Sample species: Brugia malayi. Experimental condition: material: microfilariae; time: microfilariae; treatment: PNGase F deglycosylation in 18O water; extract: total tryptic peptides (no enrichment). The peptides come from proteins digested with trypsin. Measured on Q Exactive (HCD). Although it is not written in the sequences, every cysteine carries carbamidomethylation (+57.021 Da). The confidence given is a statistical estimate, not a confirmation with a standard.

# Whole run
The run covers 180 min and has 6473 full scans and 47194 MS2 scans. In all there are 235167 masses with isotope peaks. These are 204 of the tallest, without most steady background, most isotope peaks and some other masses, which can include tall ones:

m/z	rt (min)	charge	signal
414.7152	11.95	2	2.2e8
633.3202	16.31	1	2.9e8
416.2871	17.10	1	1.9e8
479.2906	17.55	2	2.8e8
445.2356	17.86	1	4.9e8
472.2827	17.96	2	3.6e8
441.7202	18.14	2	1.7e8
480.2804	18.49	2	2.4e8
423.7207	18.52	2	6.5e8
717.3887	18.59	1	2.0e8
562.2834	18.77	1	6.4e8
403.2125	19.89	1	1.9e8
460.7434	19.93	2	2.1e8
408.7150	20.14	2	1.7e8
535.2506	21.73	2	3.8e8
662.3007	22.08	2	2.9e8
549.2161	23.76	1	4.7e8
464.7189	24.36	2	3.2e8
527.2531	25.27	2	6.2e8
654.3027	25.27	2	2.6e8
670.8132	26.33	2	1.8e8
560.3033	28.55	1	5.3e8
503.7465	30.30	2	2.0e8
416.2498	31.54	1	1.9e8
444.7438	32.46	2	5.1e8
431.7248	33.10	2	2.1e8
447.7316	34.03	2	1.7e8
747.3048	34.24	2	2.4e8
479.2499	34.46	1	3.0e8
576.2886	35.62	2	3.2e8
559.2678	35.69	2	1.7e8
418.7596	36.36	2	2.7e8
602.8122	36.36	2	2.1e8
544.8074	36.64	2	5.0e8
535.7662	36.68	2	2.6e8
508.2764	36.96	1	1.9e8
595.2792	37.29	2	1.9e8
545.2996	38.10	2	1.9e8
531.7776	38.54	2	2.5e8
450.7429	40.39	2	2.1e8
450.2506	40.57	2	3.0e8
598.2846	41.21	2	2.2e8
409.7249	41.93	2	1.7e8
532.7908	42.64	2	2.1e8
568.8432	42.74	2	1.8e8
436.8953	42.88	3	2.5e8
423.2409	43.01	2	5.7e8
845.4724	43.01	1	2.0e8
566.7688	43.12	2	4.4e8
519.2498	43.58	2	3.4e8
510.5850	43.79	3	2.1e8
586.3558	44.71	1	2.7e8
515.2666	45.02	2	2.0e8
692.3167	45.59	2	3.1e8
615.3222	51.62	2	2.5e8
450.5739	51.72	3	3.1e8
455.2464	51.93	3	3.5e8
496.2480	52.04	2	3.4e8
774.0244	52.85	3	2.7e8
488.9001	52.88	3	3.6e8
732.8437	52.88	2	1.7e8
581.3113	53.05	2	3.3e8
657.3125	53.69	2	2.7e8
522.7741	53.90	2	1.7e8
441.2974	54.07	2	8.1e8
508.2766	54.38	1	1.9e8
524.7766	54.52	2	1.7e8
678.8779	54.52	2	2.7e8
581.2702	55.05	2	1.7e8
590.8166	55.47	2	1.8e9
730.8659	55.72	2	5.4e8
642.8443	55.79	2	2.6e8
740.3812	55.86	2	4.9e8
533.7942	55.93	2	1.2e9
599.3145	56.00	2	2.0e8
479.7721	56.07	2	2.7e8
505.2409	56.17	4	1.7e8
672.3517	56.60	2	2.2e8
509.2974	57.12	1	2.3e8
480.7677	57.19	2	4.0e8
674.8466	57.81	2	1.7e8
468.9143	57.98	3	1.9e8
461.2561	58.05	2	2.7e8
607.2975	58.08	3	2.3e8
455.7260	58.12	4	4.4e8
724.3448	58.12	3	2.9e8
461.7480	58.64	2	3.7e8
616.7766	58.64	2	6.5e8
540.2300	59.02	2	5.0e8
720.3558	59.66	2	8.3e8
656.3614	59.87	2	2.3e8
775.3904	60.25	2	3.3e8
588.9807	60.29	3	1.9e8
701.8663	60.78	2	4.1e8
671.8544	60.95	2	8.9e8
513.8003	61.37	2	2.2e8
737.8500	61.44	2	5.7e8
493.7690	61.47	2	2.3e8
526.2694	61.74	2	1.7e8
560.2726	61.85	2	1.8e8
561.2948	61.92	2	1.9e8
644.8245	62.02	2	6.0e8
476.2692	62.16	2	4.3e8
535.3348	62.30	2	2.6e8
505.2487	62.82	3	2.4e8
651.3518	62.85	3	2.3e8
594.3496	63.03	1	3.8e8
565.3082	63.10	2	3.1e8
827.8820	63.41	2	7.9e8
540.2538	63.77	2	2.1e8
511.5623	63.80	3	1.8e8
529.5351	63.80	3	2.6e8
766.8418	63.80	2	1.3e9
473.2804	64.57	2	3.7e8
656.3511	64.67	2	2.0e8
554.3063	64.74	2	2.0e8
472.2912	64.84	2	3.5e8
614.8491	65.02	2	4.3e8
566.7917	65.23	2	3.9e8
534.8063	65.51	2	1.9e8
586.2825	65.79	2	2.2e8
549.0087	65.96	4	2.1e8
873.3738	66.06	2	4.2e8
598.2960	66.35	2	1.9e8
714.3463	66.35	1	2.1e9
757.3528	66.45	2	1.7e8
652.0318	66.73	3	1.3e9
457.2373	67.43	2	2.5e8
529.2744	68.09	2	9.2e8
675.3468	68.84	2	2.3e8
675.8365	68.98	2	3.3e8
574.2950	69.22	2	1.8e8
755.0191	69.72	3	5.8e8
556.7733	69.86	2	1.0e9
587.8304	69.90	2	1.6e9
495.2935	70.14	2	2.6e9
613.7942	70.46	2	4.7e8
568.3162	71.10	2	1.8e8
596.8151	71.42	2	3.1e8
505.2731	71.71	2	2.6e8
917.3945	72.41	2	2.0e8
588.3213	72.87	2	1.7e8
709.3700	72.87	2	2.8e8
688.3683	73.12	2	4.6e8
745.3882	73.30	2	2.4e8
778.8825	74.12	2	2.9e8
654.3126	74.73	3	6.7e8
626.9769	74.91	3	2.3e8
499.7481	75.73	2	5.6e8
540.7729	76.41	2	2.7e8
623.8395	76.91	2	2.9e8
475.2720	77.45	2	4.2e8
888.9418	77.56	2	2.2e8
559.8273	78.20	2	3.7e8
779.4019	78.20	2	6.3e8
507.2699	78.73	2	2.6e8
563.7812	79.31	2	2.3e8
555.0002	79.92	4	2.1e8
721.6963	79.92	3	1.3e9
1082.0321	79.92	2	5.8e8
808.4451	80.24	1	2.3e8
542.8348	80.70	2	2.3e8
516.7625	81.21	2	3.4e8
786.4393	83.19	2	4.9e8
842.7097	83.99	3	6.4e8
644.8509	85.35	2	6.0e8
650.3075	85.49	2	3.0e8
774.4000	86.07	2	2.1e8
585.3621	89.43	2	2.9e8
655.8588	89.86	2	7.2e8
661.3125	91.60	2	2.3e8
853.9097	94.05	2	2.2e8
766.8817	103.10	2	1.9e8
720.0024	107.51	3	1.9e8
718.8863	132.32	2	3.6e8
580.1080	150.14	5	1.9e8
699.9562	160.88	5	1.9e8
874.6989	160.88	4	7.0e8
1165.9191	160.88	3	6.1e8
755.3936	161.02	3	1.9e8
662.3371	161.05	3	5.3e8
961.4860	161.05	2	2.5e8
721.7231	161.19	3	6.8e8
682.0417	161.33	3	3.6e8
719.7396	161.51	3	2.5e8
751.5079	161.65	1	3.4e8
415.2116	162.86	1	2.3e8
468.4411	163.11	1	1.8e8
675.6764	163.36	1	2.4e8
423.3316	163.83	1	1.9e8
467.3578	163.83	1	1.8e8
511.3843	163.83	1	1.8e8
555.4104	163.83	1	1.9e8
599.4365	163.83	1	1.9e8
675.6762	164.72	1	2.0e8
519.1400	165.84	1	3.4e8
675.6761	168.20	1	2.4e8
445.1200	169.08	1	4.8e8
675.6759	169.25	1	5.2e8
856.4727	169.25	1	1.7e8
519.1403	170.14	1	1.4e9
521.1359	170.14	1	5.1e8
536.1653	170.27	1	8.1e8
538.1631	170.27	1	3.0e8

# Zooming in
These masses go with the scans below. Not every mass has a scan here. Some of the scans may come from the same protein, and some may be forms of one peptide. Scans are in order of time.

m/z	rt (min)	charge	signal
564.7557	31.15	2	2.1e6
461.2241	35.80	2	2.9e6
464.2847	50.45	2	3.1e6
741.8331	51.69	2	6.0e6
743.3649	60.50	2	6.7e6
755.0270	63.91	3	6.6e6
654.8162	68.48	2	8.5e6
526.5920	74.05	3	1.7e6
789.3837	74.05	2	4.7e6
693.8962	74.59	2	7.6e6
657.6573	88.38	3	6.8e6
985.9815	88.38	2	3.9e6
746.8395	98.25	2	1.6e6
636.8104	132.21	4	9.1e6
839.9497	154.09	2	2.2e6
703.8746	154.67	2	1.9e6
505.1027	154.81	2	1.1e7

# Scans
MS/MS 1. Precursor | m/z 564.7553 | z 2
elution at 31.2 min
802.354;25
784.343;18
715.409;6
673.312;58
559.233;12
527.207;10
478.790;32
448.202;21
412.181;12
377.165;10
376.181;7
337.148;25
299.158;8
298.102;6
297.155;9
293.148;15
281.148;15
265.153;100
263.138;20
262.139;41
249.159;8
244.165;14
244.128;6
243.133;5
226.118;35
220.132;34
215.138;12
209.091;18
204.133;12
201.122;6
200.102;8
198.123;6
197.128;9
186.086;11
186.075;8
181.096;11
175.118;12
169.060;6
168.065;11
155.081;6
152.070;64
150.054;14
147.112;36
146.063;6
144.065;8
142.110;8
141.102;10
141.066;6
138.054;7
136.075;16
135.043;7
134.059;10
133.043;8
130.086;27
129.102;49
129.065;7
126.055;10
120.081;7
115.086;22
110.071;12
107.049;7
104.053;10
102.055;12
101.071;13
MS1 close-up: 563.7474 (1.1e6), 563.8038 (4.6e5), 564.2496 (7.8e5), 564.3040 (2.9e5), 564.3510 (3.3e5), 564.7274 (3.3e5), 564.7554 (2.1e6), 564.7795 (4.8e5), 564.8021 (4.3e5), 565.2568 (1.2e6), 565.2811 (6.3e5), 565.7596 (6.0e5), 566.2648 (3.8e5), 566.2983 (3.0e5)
Top hit: no confident match

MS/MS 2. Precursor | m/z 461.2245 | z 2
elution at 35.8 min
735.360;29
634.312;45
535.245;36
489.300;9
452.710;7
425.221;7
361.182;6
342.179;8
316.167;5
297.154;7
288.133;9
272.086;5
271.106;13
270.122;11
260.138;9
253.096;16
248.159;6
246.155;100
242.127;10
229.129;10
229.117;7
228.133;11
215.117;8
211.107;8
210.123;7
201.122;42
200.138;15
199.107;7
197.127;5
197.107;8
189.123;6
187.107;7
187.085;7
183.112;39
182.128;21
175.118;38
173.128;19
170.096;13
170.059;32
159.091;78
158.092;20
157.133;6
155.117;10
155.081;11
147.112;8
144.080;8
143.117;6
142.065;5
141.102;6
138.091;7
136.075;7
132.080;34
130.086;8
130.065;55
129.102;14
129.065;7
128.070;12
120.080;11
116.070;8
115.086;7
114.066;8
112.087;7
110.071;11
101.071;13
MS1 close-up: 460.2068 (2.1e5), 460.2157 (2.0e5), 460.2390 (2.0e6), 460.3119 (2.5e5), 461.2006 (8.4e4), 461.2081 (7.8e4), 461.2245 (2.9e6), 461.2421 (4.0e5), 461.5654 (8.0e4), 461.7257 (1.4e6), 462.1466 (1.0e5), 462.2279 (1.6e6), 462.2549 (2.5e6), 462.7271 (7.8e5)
Top hit: WTVSSDAR (0.99)
From: Choline O-acetyltransferase (bma-cha-1, A0A0H5SEW5)
Identified fragments:
112.087	immonium R-NH3
158.092	y1-NH3
159.091	immonium W
175.118	y1
229.129	y2-NH3
246.155	y2
260.138	a2
270.122	b2-H2O
288.133	b2
361.182	y3
452.710	precursor-NH3++
535.245	y5
634.312	y6
735.360	y7

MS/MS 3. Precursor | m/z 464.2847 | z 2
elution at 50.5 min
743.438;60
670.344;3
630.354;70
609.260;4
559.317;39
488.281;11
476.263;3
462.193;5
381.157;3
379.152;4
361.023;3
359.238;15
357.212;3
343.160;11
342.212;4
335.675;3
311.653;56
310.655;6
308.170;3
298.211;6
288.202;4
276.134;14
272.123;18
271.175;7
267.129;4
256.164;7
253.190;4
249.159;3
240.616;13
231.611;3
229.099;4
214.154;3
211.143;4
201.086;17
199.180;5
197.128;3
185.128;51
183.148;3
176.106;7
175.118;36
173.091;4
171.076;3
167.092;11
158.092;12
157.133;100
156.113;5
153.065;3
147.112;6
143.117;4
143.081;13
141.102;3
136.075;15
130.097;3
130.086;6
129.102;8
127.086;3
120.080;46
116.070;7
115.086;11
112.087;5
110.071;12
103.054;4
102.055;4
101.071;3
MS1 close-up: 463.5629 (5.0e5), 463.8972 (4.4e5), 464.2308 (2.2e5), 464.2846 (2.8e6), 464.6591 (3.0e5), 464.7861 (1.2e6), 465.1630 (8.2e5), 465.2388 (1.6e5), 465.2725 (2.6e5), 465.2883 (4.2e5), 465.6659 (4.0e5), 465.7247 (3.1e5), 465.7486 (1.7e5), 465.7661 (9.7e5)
Top hit: AIIAAEAIR (0.99)
From: SUMO-activating enzyme subunit (A0A7I4KKH7)
Identified fragments:
102.055	immonium E
112.087	immonium R-NH3
115.086	internal AA-CO
143.081	internal AA
157.133	a2
158.092	y1-NH3
173.091	internal AE-CO
175.118	y1
185.128	b2
201.086	internal AE
256.164	internal IAA
271.175	y2-NH3
272.123	internal AAE
288.202	y2
298.211	b3
342.212	y3-NH3
343.160	internal AAEA
359.238	y3
488.281	y4
559.317	y5
630.354	y6
743.438	y7

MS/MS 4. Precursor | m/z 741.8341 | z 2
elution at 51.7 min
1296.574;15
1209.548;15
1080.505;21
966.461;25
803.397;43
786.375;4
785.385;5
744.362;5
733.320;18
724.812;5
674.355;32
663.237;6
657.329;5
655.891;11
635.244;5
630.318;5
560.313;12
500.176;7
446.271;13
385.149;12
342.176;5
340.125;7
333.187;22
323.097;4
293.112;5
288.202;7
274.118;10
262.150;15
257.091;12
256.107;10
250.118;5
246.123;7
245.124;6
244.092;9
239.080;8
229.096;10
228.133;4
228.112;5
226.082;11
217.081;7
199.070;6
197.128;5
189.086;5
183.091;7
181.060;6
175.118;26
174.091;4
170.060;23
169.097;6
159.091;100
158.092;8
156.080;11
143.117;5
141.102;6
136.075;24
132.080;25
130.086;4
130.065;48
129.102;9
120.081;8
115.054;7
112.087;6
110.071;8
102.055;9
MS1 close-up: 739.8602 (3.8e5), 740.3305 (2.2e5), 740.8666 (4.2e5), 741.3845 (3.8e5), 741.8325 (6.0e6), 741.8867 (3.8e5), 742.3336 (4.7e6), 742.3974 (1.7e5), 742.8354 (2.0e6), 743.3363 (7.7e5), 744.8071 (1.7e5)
Top hit: WSENYENNLASR (0.99)
From: Choline O-acetyltransferase (bma-cha-1, A0A0H5SEW5)
Identified fragments:
102.055	immonium E
112.087	immonium R-NH3
136.075	immonium Y
158.092	y1-NH3
159.091	immonium W
175.118	y1
189.086	internal SE-CO
199.070	internal SE-H2O
217.081	internal SE
226.082	internal EN-H2O
228.133	internal NL
244.092	internal EN
245.124	y2-NH3
246.123	a2
256.107	b2-H2O
262.150	y2
274.118	b2
293.112	internal YE
333.187	y3
342.176	internal NNL
385.149	b3-H2O
446.271	y4
500.176	b4-NH3
560.313	y5
657.329	y6-NH3
663.237	b5-NH3
674.355	y6
733.320	precursor-NH3++
785.385	y7-H2O
786.375	y7-NH3
803.397	y7
966.461	y8
1080.505	y9
1209.548	y10
1296.574	y11

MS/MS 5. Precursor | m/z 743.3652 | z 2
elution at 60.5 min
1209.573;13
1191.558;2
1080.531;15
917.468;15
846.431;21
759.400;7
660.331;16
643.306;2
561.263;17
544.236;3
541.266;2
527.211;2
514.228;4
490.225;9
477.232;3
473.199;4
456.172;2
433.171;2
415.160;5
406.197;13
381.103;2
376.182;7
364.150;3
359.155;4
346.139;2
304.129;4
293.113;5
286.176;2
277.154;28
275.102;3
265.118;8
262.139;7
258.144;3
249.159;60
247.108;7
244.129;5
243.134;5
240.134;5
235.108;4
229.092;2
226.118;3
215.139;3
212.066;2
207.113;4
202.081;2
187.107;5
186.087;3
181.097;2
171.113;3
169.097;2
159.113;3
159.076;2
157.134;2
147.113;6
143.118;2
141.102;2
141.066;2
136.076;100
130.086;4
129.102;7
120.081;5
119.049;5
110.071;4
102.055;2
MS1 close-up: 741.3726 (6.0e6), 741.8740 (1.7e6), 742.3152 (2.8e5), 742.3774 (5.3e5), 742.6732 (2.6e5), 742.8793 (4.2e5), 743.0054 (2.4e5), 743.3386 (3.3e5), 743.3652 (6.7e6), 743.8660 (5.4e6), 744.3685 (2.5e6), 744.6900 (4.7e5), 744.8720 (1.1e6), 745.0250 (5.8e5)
Top hit: YLEYASVVANNDK (0.99)
From: Choline O-acetyltransferase (bma-cha-1, A0A0H5SEW5)
Identified fragments:
102.055	immonium E
129.102	y1-H2O
130.086	y1-NH3
136.076	immonium Y
141.066	internal AS-H2O
143.118	internal VA-CO
147.113	y1
159.076	internal AS
159.113	internal SV-CO
169.097	internal SV-H2O
171.113	internal VA
186.087	internal AN
187.107	internal SV
207.113	internal YA-CO
215.139	internal LE-CO
229.092	internal NN
235.108	internal YA
240.134	internal ASV-H2O
243.134	internal LE
244.129	y2-H2O
249.159	a2
258.144	internal ASV
262.139	y2
265.118	internal EY-CO
275.102	internal EY-H2O
277.154	b2
286.176	internal SVV
293.113	internal EY
346.139	internal EYA-H2O
359.155	y3-NH3
364.150	internal EYA
376.182	y3
406.197	b3
415.160	internal ANND
473.199	y4-NH3
477.232	internal LEYA
490.225	y4
544.236	y5-NH3
561.263	y5
643.306	y6-NH3
660.331	y6
759.400	y7
846.431	y8
917.468	y9
1080.531	y10
1191.558	y11-H2O
1209.573	y11

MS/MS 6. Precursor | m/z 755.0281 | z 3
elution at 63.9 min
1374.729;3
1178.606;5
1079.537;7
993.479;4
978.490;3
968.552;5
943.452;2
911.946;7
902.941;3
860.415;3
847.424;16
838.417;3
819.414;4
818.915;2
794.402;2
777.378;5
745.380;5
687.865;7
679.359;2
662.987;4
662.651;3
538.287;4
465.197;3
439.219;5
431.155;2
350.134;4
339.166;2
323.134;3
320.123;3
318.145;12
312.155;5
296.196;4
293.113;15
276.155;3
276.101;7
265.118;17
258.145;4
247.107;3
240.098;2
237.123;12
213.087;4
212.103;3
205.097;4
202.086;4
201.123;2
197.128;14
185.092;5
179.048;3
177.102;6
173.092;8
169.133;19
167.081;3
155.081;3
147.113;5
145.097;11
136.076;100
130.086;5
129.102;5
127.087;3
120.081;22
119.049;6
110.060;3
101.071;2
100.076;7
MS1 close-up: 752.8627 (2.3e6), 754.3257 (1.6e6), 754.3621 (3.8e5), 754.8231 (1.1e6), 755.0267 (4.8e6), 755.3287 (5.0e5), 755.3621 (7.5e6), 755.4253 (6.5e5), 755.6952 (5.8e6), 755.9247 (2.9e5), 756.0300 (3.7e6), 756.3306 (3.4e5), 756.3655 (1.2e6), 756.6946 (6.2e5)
Top hit: none found

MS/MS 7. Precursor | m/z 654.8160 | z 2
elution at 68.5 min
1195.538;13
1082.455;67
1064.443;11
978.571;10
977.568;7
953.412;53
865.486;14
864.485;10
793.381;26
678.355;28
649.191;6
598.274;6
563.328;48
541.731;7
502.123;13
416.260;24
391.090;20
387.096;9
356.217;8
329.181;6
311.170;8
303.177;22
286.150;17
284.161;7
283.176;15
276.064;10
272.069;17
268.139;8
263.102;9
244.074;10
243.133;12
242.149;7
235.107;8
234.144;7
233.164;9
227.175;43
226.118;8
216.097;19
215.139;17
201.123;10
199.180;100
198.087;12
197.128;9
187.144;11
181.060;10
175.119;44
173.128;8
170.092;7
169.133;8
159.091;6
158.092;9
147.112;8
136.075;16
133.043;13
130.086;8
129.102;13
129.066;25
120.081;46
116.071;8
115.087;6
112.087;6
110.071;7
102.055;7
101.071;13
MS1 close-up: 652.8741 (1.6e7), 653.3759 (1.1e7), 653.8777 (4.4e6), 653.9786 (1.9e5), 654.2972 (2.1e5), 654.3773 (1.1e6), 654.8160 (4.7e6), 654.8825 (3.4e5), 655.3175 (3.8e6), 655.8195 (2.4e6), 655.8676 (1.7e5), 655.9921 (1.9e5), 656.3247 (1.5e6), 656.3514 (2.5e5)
Top hit: ILECDDFLQR (0.99)
From: SUMO-activating enzyme subunit (A0A7I4KKH7)
Identified fragments:
101.071	immonium Q
102.055	immonium E
112.087	immonium R-NH3
120.081	immonium F
133.043	immonium C(cam)
158.092	y1-NH3
175.119	y1
199.180	a2
215.139	internal LE-CO
227.175	b2
235.107	internal DF-CO
242.149	internal LQ
243.133	internal LE
263.102	internal DF
276.064	internal CD
286.150	y2-NH3
303.177	y2
356.217	b3
391.090	internal CDD
416.260	y3
541.731	y8++
563.328	y4
598.274	y9++
678.355	y5
793.381	y6
953.412	y7
1064.443	y8-H2O
1082.455	y8
1195.538	y9

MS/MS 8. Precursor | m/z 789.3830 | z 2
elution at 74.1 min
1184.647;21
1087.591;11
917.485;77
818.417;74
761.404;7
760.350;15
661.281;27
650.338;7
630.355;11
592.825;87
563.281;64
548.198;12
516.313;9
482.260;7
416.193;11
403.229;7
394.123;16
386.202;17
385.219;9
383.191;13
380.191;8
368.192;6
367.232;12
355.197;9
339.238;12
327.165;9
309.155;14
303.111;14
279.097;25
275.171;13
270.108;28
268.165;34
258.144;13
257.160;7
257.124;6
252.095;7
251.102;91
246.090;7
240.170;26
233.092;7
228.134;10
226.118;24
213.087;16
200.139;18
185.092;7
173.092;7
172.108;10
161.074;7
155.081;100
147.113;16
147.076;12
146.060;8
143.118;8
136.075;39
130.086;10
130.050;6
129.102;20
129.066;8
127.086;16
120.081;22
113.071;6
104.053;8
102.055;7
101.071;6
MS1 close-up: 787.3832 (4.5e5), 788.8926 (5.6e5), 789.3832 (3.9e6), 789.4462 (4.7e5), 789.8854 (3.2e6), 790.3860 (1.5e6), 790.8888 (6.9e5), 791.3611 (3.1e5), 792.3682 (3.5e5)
Top hit: DYDPGIVGMNLQQK (0.99)
From: Bm11092, isoform b (Bm11092, A0A1I9G5E0)
Identified fragments:
101.071	immonium Q
104.053	immonium M
127.086	internal PG-CO
129.102	y1-H2O
130.086	y1-NH3
136.075	immonium Y
147.113	y1
155.081	internal PG
185.092	internal DP-CO
200.139	internal NL-CO
213.087	internal DP
228.134	internal NL
246.090	internal MN
251.102	a2
257.124	internal QQ
257.160	y2-H2O
258.144	y2-NH3
268.165	internal PGI
270.108	internal DPG
275.171	y2
279.097	b2
303.111	internal GMN
367.232	internal PGIV
383.191	internal DPGI
385.219	y3-H2O
386.202	y3-NH3
394.123	b3
403.229	y3
416.193	internal GMNL
516.313	y4
548.198	b5
592.825	y11++
630.355	y5
650.338	y12++
661.281	b6
760.350	b7
818.417	y7
917.485	y8
1087.591	y10
1184.647	y11

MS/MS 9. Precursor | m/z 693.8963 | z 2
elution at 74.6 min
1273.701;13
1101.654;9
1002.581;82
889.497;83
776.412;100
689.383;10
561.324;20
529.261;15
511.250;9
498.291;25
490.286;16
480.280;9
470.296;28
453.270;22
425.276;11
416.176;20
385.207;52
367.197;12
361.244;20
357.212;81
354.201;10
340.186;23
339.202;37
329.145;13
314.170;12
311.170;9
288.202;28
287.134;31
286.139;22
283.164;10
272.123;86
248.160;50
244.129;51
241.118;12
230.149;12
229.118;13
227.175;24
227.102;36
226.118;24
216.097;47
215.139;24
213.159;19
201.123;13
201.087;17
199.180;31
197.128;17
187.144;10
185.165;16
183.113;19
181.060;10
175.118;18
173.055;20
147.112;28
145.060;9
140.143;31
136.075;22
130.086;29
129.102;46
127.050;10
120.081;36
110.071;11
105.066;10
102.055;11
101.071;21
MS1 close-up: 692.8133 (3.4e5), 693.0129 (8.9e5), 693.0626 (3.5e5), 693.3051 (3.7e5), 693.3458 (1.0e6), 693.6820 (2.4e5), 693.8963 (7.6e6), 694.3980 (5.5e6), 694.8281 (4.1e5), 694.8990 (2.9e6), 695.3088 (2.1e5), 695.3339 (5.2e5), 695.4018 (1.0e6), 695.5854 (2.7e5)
Top hit: LN[Deamidated]GVLLSQAEITK (0.99)
From: Choline O-acetyltransferase (bma-cha-1, A0A0H5SEW5)
Identified fragments:
101.071	immonium Q
102.055	immonium E
129.102	y1-H2O
130.086	y1-NH3
147.112	y1
201.123	a2
229.118	b2
230.149	y2-H2O
248.160	y2
272.123	internal N[Deamidated]GV
286.139	b3
287.134	internal SQA
314.170	internal AEI
329.145	internal QAE
357.212	a4
361.244	y3
367.197	b4-H2O
385.207	b4
416.176	internal SQAE
470.296	a5
480.280	b5-H2O
490.286	y4
498.291	b5
561.324	y5
689.383	y6
776.412	y7
889.497	y8
1002.581	y9
1101.654	y10
1273.701	y12

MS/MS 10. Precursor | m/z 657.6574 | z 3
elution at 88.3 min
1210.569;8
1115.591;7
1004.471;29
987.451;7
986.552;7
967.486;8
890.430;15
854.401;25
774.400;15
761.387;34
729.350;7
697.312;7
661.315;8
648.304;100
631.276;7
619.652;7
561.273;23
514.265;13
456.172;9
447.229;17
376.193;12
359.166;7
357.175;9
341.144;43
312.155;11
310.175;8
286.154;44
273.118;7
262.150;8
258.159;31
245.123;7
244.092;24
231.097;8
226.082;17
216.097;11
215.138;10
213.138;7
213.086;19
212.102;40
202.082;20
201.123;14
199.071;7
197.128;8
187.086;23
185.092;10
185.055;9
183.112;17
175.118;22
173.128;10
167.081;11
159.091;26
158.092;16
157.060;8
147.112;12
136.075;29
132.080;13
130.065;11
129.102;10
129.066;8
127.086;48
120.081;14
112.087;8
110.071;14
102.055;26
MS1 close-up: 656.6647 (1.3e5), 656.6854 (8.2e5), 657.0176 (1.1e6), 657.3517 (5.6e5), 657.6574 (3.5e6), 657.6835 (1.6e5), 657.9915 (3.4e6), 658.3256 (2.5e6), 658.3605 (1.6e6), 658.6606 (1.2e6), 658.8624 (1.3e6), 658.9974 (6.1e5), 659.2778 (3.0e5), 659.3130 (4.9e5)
Top hit: VWLDPNEINEISNANSR (0.99)
From: Ribosomal protein L19 (bma-rpl-19, A0A0H5S6C7)
Identified fragments:
102.055	immonium E
112.087	immonium R-NH3
158.092	y1-NH3
159.091	immonium W
175.118	y1
185.092	internal DP-CO
202.082	internal SN
212.102	internal PN
213.086	internal DP
216.097	internal NE-CO
226.082	internal NE-H2O
244.092	internal NE
245.123	y2-NH3
258.159	a2
262.150	y2
273.118	internal SNA
286.154	b2
341.144	internal PNE
357.175	internal NEI
359.166	y3-NH3
376.193	y3
447.229	y4
456.172	internal DPNE
514.265	b4
561.273	y5
631.276	y6-NH3
648.304	y6
697.312	internal PNEINE
729.350	y13++
761.387	y7
854.401	b7
890.430	y8
967.486	b8
987.451	y9-NH3
1004.471	y9
1210.569	b10
Probable co-eluting peptide: VTELVLSYTYK (2+), giving y1 147.112, b2 201.123, y2 310.175, y5 661.315, y6 774.400, y8 986.552, y9 1115.591

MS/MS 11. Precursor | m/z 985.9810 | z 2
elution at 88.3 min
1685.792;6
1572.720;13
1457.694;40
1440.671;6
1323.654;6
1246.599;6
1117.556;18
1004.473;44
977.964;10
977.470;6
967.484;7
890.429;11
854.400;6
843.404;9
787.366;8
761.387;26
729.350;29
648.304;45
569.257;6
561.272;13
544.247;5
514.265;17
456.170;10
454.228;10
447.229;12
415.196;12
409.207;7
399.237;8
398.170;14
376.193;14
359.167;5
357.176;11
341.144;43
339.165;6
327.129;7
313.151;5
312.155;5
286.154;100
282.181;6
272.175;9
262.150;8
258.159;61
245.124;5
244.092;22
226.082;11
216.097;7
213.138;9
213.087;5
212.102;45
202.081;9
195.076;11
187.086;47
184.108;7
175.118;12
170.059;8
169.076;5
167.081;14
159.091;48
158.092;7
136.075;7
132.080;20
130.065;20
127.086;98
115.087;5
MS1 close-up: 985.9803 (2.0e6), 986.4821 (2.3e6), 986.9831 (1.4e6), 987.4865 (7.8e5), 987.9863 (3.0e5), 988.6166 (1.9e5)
Same neutral mass as scan 10, at another charge and at about the same time. The peaks in common include that scan's y3, y4, y5, y6, y7, y8, y9 and y13++.
Top hit: VWLDPNEINEISNANSR (0.99)
From: Ribosomal protein L19 (bma-rpl-19, A0A0H5S6C7)
Identified fragments:
158.092	y1-NH3
159.091	immonium W
175.118	y1
184.108	internal PN-CO
202.081	internal SN
212.102	internal PN
213.087	internal DP
216.097	internal NE-CO
226.082	internal NE-H2O
244.092	internal NE
245.124	y2-NH3
258.159	a2
262.150	y2
286.154	b2
327.129	internal DPN
339.165	internal NEI-H2O
341.144	internal PNE
357.176	internal NEI
359.167	y3-NH3
376.193	y3
399.237	b3
415.196	internal WLD
447.229	y4
454.228	internal PNEI
456.170	internal DPNE
514.265	b4
544.247	y5-NH3
561.272	y5
648.304	y6
729.350	y13++
761.387	y7
843.404	y15++
854.400	b7
890.429	y8
967.484	b8
977.470	precursor-NH3++
977.964	precursor-NH3++ iso1
1004.473	y9
1117.556	y10
1246.599	y11
1323.654	b11
1440.671	y13-NH3
1457.694	y13
1572.720	y14
1685.792	y15

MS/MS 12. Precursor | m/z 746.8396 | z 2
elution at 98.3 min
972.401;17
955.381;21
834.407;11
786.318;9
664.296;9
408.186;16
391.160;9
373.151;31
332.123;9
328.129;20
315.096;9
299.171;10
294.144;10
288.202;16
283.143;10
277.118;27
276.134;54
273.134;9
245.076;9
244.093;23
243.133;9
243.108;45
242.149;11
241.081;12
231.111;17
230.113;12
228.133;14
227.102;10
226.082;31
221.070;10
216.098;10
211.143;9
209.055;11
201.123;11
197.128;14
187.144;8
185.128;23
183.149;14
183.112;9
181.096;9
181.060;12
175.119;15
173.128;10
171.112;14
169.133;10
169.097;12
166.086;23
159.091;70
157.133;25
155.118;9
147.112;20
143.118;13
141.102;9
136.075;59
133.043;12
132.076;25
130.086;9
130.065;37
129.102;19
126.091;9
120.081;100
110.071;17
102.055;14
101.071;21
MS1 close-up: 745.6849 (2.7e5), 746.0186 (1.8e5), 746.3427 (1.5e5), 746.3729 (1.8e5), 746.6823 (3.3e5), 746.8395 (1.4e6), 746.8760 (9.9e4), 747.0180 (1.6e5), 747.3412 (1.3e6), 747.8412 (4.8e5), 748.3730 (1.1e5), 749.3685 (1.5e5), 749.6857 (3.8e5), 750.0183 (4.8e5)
Top hit: IANEEDNWINQF (0.99)
From: Choline O-acetyltransferase (bma-cha-1, A0A0H5SEW5)
Identified fragments:
101.071	immonium Q
102.055	immonium E
120.081	immonium F
157.133	a2
159.091	immonium W
166.086	y1
185.128	b2
276.134	y2-H2O
277.118	y2-NH3
294.144	y2
299.171	b3
391.160	y3-NH3
408.186	y3
786.318	b7
955.381	b8-NH3
972.401	b8

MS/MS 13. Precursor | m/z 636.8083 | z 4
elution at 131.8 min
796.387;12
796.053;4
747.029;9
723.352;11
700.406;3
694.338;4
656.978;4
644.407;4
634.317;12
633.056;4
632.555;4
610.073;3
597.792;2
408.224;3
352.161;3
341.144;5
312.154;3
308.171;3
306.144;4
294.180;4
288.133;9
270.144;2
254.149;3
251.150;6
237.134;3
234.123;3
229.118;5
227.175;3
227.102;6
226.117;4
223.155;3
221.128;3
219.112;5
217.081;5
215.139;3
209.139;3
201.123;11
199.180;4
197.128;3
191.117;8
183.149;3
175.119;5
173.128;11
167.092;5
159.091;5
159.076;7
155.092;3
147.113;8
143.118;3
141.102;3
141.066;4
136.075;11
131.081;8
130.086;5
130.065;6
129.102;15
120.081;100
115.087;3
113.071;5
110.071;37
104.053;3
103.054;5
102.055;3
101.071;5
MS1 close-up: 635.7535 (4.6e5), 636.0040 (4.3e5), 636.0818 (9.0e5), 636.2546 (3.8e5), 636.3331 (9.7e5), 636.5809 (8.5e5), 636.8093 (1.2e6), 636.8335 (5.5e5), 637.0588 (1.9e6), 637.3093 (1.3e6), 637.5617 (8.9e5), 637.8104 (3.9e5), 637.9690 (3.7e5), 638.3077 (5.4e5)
Top hit: GTFAALSELH[Oxidation]CDKLHVDPENFK (0.15) or GTFAALSELHCDKLH[Oxidation]VDPENFK (0.15)
Same sequence; the site is what is uncertain.
From: Hemoglobin subunit beta (HBB, P02070, Bos taurus) (or a close relative), a common contaminant, if the peptide is right
Identified fragments (best match):
102.055	immonium E
110.071	immonium H
120.081	immonium F
129.102	y1-H2O
130.086	y1-NH3
131.081	a2
141.066	b2-H2O
147.113	y1
159.076	b2
173.128	internal LS-CO
191.117	internal FA-CO
201.123	internal LS
209.139	internal HV-CO
217.081	internal SE
219.112	internal FA
223.155	internal LH-CO
227.102	internal PE
237.134	internal HV
251.150	internal LH
288.133	b3-H2O
294.180	y2
306.144	b3
312.154	internal VDP
341.144	internal PEN
352.161	internal HVD
408.224	y3
632.555	precursor-NH3++++
634.317	y5
723.352	y18+++
747.029	y19+++
796.053	y20+++

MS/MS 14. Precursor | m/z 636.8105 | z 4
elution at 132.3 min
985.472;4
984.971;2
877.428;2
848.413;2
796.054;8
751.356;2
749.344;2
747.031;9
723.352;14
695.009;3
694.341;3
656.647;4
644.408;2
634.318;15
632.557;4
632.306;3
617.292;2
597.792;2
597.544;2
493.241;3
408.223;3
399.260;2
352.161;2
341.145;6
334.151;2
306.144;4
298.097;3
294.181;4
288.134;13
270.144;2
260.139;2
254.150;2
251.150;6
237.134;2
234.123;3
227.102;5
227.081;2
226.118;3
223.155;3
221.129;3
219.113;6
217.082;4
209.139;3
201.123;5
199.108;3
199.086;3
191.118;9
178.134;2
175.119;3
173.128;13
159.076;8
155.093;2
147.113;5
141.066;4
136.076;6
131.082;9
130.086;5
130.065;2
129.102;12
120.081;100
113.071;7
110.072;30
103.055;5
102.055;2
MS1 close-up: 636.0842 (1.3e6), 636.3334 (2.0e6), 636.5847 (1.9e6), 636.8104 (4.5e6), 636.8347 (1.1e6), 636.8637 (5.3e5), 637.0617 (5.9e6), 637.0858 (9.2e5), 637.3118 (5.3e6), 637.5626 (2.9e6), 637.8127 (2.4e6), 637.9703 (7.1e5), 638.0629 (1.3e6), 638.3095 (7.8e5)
Top hit: unassigned

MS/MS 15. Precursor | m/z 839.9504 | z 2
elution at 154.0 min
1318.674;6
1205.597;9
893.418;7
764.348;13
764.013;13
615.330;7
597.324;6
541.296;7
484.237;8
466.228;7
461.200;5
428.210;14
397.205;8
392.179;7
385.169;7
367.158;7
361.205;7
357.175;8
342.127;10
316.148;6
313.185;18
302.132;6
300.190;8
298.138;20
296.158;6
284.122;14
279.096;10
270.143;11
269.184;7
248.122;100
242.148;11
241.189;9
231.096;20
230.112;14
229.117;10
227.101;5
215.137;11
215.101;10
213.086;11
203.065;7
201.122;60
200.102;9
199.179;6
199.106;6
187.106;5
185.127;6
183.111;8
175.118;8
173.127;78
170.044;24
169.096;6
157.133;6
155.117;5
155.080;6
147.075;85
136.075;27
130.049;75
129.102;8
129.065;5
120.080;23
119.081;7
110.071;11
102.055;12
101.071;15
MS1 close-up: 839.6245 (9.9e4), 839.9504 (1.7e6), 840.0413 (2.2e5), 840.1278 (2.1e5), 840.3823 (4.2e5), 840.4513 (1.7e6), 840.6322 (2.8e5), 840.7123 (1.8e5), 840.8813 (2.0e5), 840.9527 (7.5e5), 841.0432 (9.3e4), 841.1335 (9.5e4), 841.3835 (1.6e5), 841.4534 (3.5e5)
Top hit: SLVDSLYDIQALITQ (0.99)
From: Choline O-acetyltransferase (bma-cha-1, A0A0H5SEW5)
Identified fragments:
101.071	immonium Q
129.065	y1-H2O
130.049	y1-NH3
136.075	immonium Y
147.075	y1
157.133	internal AL-CO
173.127	a2
183.111	b2-H2O
185.127	internal AL
187.106	internal VD-CO
200.102	internal QA
201.122	b2
203.065	internal DS
215.101	internal VD
215.137	internal IT
229.117	internal DI
230.112	y2-H2O
231.096	y2-NH3
242.148	internal IQ
248.122	y2
279.096	internal YD
284.122	internal VDS-H2O
298.138	internal DSL-H2O
300.190	b3
302.132	internal VDS
313.185	internal IQA
316.148	internal DSL
357.175	internal DIQ
361.205	y3
392.179	internal LYD
397.205	b4-H2O
428.210	internal DIQA
484.237	b5-H2O
597.324	b6-H2O
615.330	b6
893.418	b8
1205.597	b11
1318.674	b12

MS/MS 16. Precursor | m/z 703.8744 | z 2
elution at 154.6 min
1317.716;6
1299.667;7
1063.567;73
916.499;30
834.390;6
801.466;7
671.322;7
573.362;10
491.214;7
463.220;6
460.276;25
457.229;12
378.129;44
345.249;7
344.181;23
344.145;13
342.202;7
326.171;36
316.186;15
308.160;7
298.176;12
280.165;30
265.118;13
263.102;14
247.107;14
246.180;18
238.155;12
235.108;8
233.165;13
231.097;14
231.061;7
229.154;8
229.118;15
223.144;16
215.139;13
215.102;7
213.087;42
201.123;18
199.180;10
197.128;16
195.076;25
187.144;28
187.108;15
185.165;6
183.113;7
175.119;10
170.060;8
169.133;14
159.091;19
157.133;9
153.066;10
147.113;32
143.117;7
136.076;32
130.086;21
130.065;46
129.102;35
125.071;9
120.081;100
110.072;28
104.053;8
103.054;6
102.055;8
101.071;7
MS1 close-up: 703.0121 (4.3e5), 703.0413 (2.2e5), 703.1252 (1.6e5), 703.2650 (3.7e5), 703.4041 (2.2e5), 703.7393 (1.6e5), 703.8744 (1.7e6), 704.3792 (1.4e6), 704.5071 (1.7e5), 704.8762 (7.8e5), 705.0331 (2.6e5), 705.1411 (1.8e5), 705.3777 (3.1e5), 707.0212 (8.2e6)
Top hit: [Acetyl]-STIFDDLIDVVK (0.99)
From: Bm8894 (Bm8894, A0A0H5S395)
Identified fragments:
102.055	a1
120.081	immonium F
129.102	y1-H2O
130.086	y1-NH3
147.113	y1
187.108	internal DV-CO
187.144	internal TI-CO
197.128	internal TI-H2O
201.123	internal DL-CO
213.087	b2-H2O
215.102	internal DV
215.139	internal TI
229.118	internal DL
229.154	y2-NH3
231.061	internal DD
231.097	b2
235.108	internal FD-CO
246.180	y2
263.102	internal FD
316.186	a3
326.171	b3-H2O
342.202	internal DLI
344.145	internal DDL
344.181	b3
345.249	y3
378.129	internal FDD
457.229	internal DDLI
460.276	y4
491.214	internal IFDD
573.362	y5
801.466	y7
834.390	b7
916.499	y8
1063.567	y9

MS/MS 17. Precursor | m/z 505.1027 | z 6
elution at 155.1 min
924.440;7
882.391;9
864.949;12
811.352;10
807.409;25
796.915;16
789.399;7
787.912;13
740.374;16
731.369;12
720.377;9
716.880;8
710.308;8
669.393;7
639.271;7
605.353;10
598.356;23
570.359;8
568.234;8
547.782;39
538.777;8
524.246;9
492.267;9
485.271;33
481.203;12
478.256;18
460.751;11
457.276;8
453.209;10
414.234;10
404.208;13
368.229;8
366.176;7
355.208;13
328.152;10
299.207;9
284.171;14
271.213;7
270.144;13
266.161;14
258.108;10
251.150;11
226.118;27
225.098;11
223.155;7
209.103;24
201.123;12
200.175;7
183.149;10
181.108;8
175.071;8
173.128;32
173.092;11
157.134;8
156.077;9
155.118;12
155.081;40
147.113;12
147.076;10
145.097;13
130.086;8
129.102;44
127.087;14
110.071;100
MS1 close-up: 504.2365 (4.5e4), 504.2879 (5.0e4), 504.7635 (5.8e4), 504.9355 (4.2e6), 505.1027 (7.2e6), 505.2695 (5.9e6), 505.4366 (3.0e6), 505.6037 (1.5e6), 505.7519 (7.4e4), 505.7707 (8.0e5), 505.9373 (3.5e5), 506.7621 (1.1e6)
Top hit: none found

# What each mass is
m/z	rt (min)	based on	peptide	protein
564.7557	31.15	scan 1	no label	-
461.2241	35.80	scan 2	WTVSSDAR	bma-cha-1
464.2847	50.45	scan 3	AIIAAEAIR	SUMO-activating enzyme subunit (A0A7I4KKH7)
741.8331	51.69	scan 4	WSENYENNLASR	bma-cha-1
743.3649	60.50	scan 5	YLEYASVVANNDK	bma-cha-1
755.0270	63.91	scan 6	no label	-
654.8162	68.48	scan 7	ILECDDFLQR	SUMO-activating enzyme subunit (A0A7I4KKH7)
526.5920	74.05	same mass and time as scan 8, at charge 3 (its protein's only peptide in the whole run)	DYDPGIVGMNLQQK	Bm11092, isoform b (A0A1I9G5E0) (rests on one peptide)
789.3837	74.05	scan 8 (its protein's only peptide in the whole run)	DYDPGIVGMNLQQK	Bm11092, isoform b (A0A1I9G5E0) (rests on one peptide)
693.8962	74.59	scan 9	LN[Deamidated]GVLLSQAEITK	bma-cha-1
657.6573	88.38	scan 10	VWLDPNEINEISNANSR	bma-rpl-19
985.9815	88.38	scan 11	VWLDPNEINEISNANSR	bma-rpl-19
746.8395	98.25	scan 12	IANEEDNWINQF	bma-cha-1
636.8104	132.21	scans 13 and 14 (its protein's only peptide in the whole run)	GTFAALSELH[Oxidation]CDKLHVDPENFK (only a guess)	HBB of Bos taurus (or a close relative), a contaminant, if the peptide is right (rests on one peptide)
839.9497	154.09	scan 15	SLVDSLYDIQALITQ	bma-cha-1
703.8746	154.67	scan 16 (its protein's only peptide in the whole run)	[Acetyl]-STIFDDLIDVVK	Bm8894 (A0A0H5S395) (rests on one peptide)
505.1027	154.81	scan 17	no label	-

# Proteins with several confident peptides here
- Scans 2, 4, 5, 9, 12 and 15: 6 peptides of Choline O-acetyltransferase (bma-cha-1, A0A0H5SEW5). These scans cover residues 62-74, 101-112, 234-246, 314-325, 405-412 and 636-650 of its 650 residues.
- Scans 3 and 7: 2 peptides of SUMO-activating enzyme subunit (A0A7I4KKH7). These scans cover residues 69-77 and 516-525 of its 591 residues.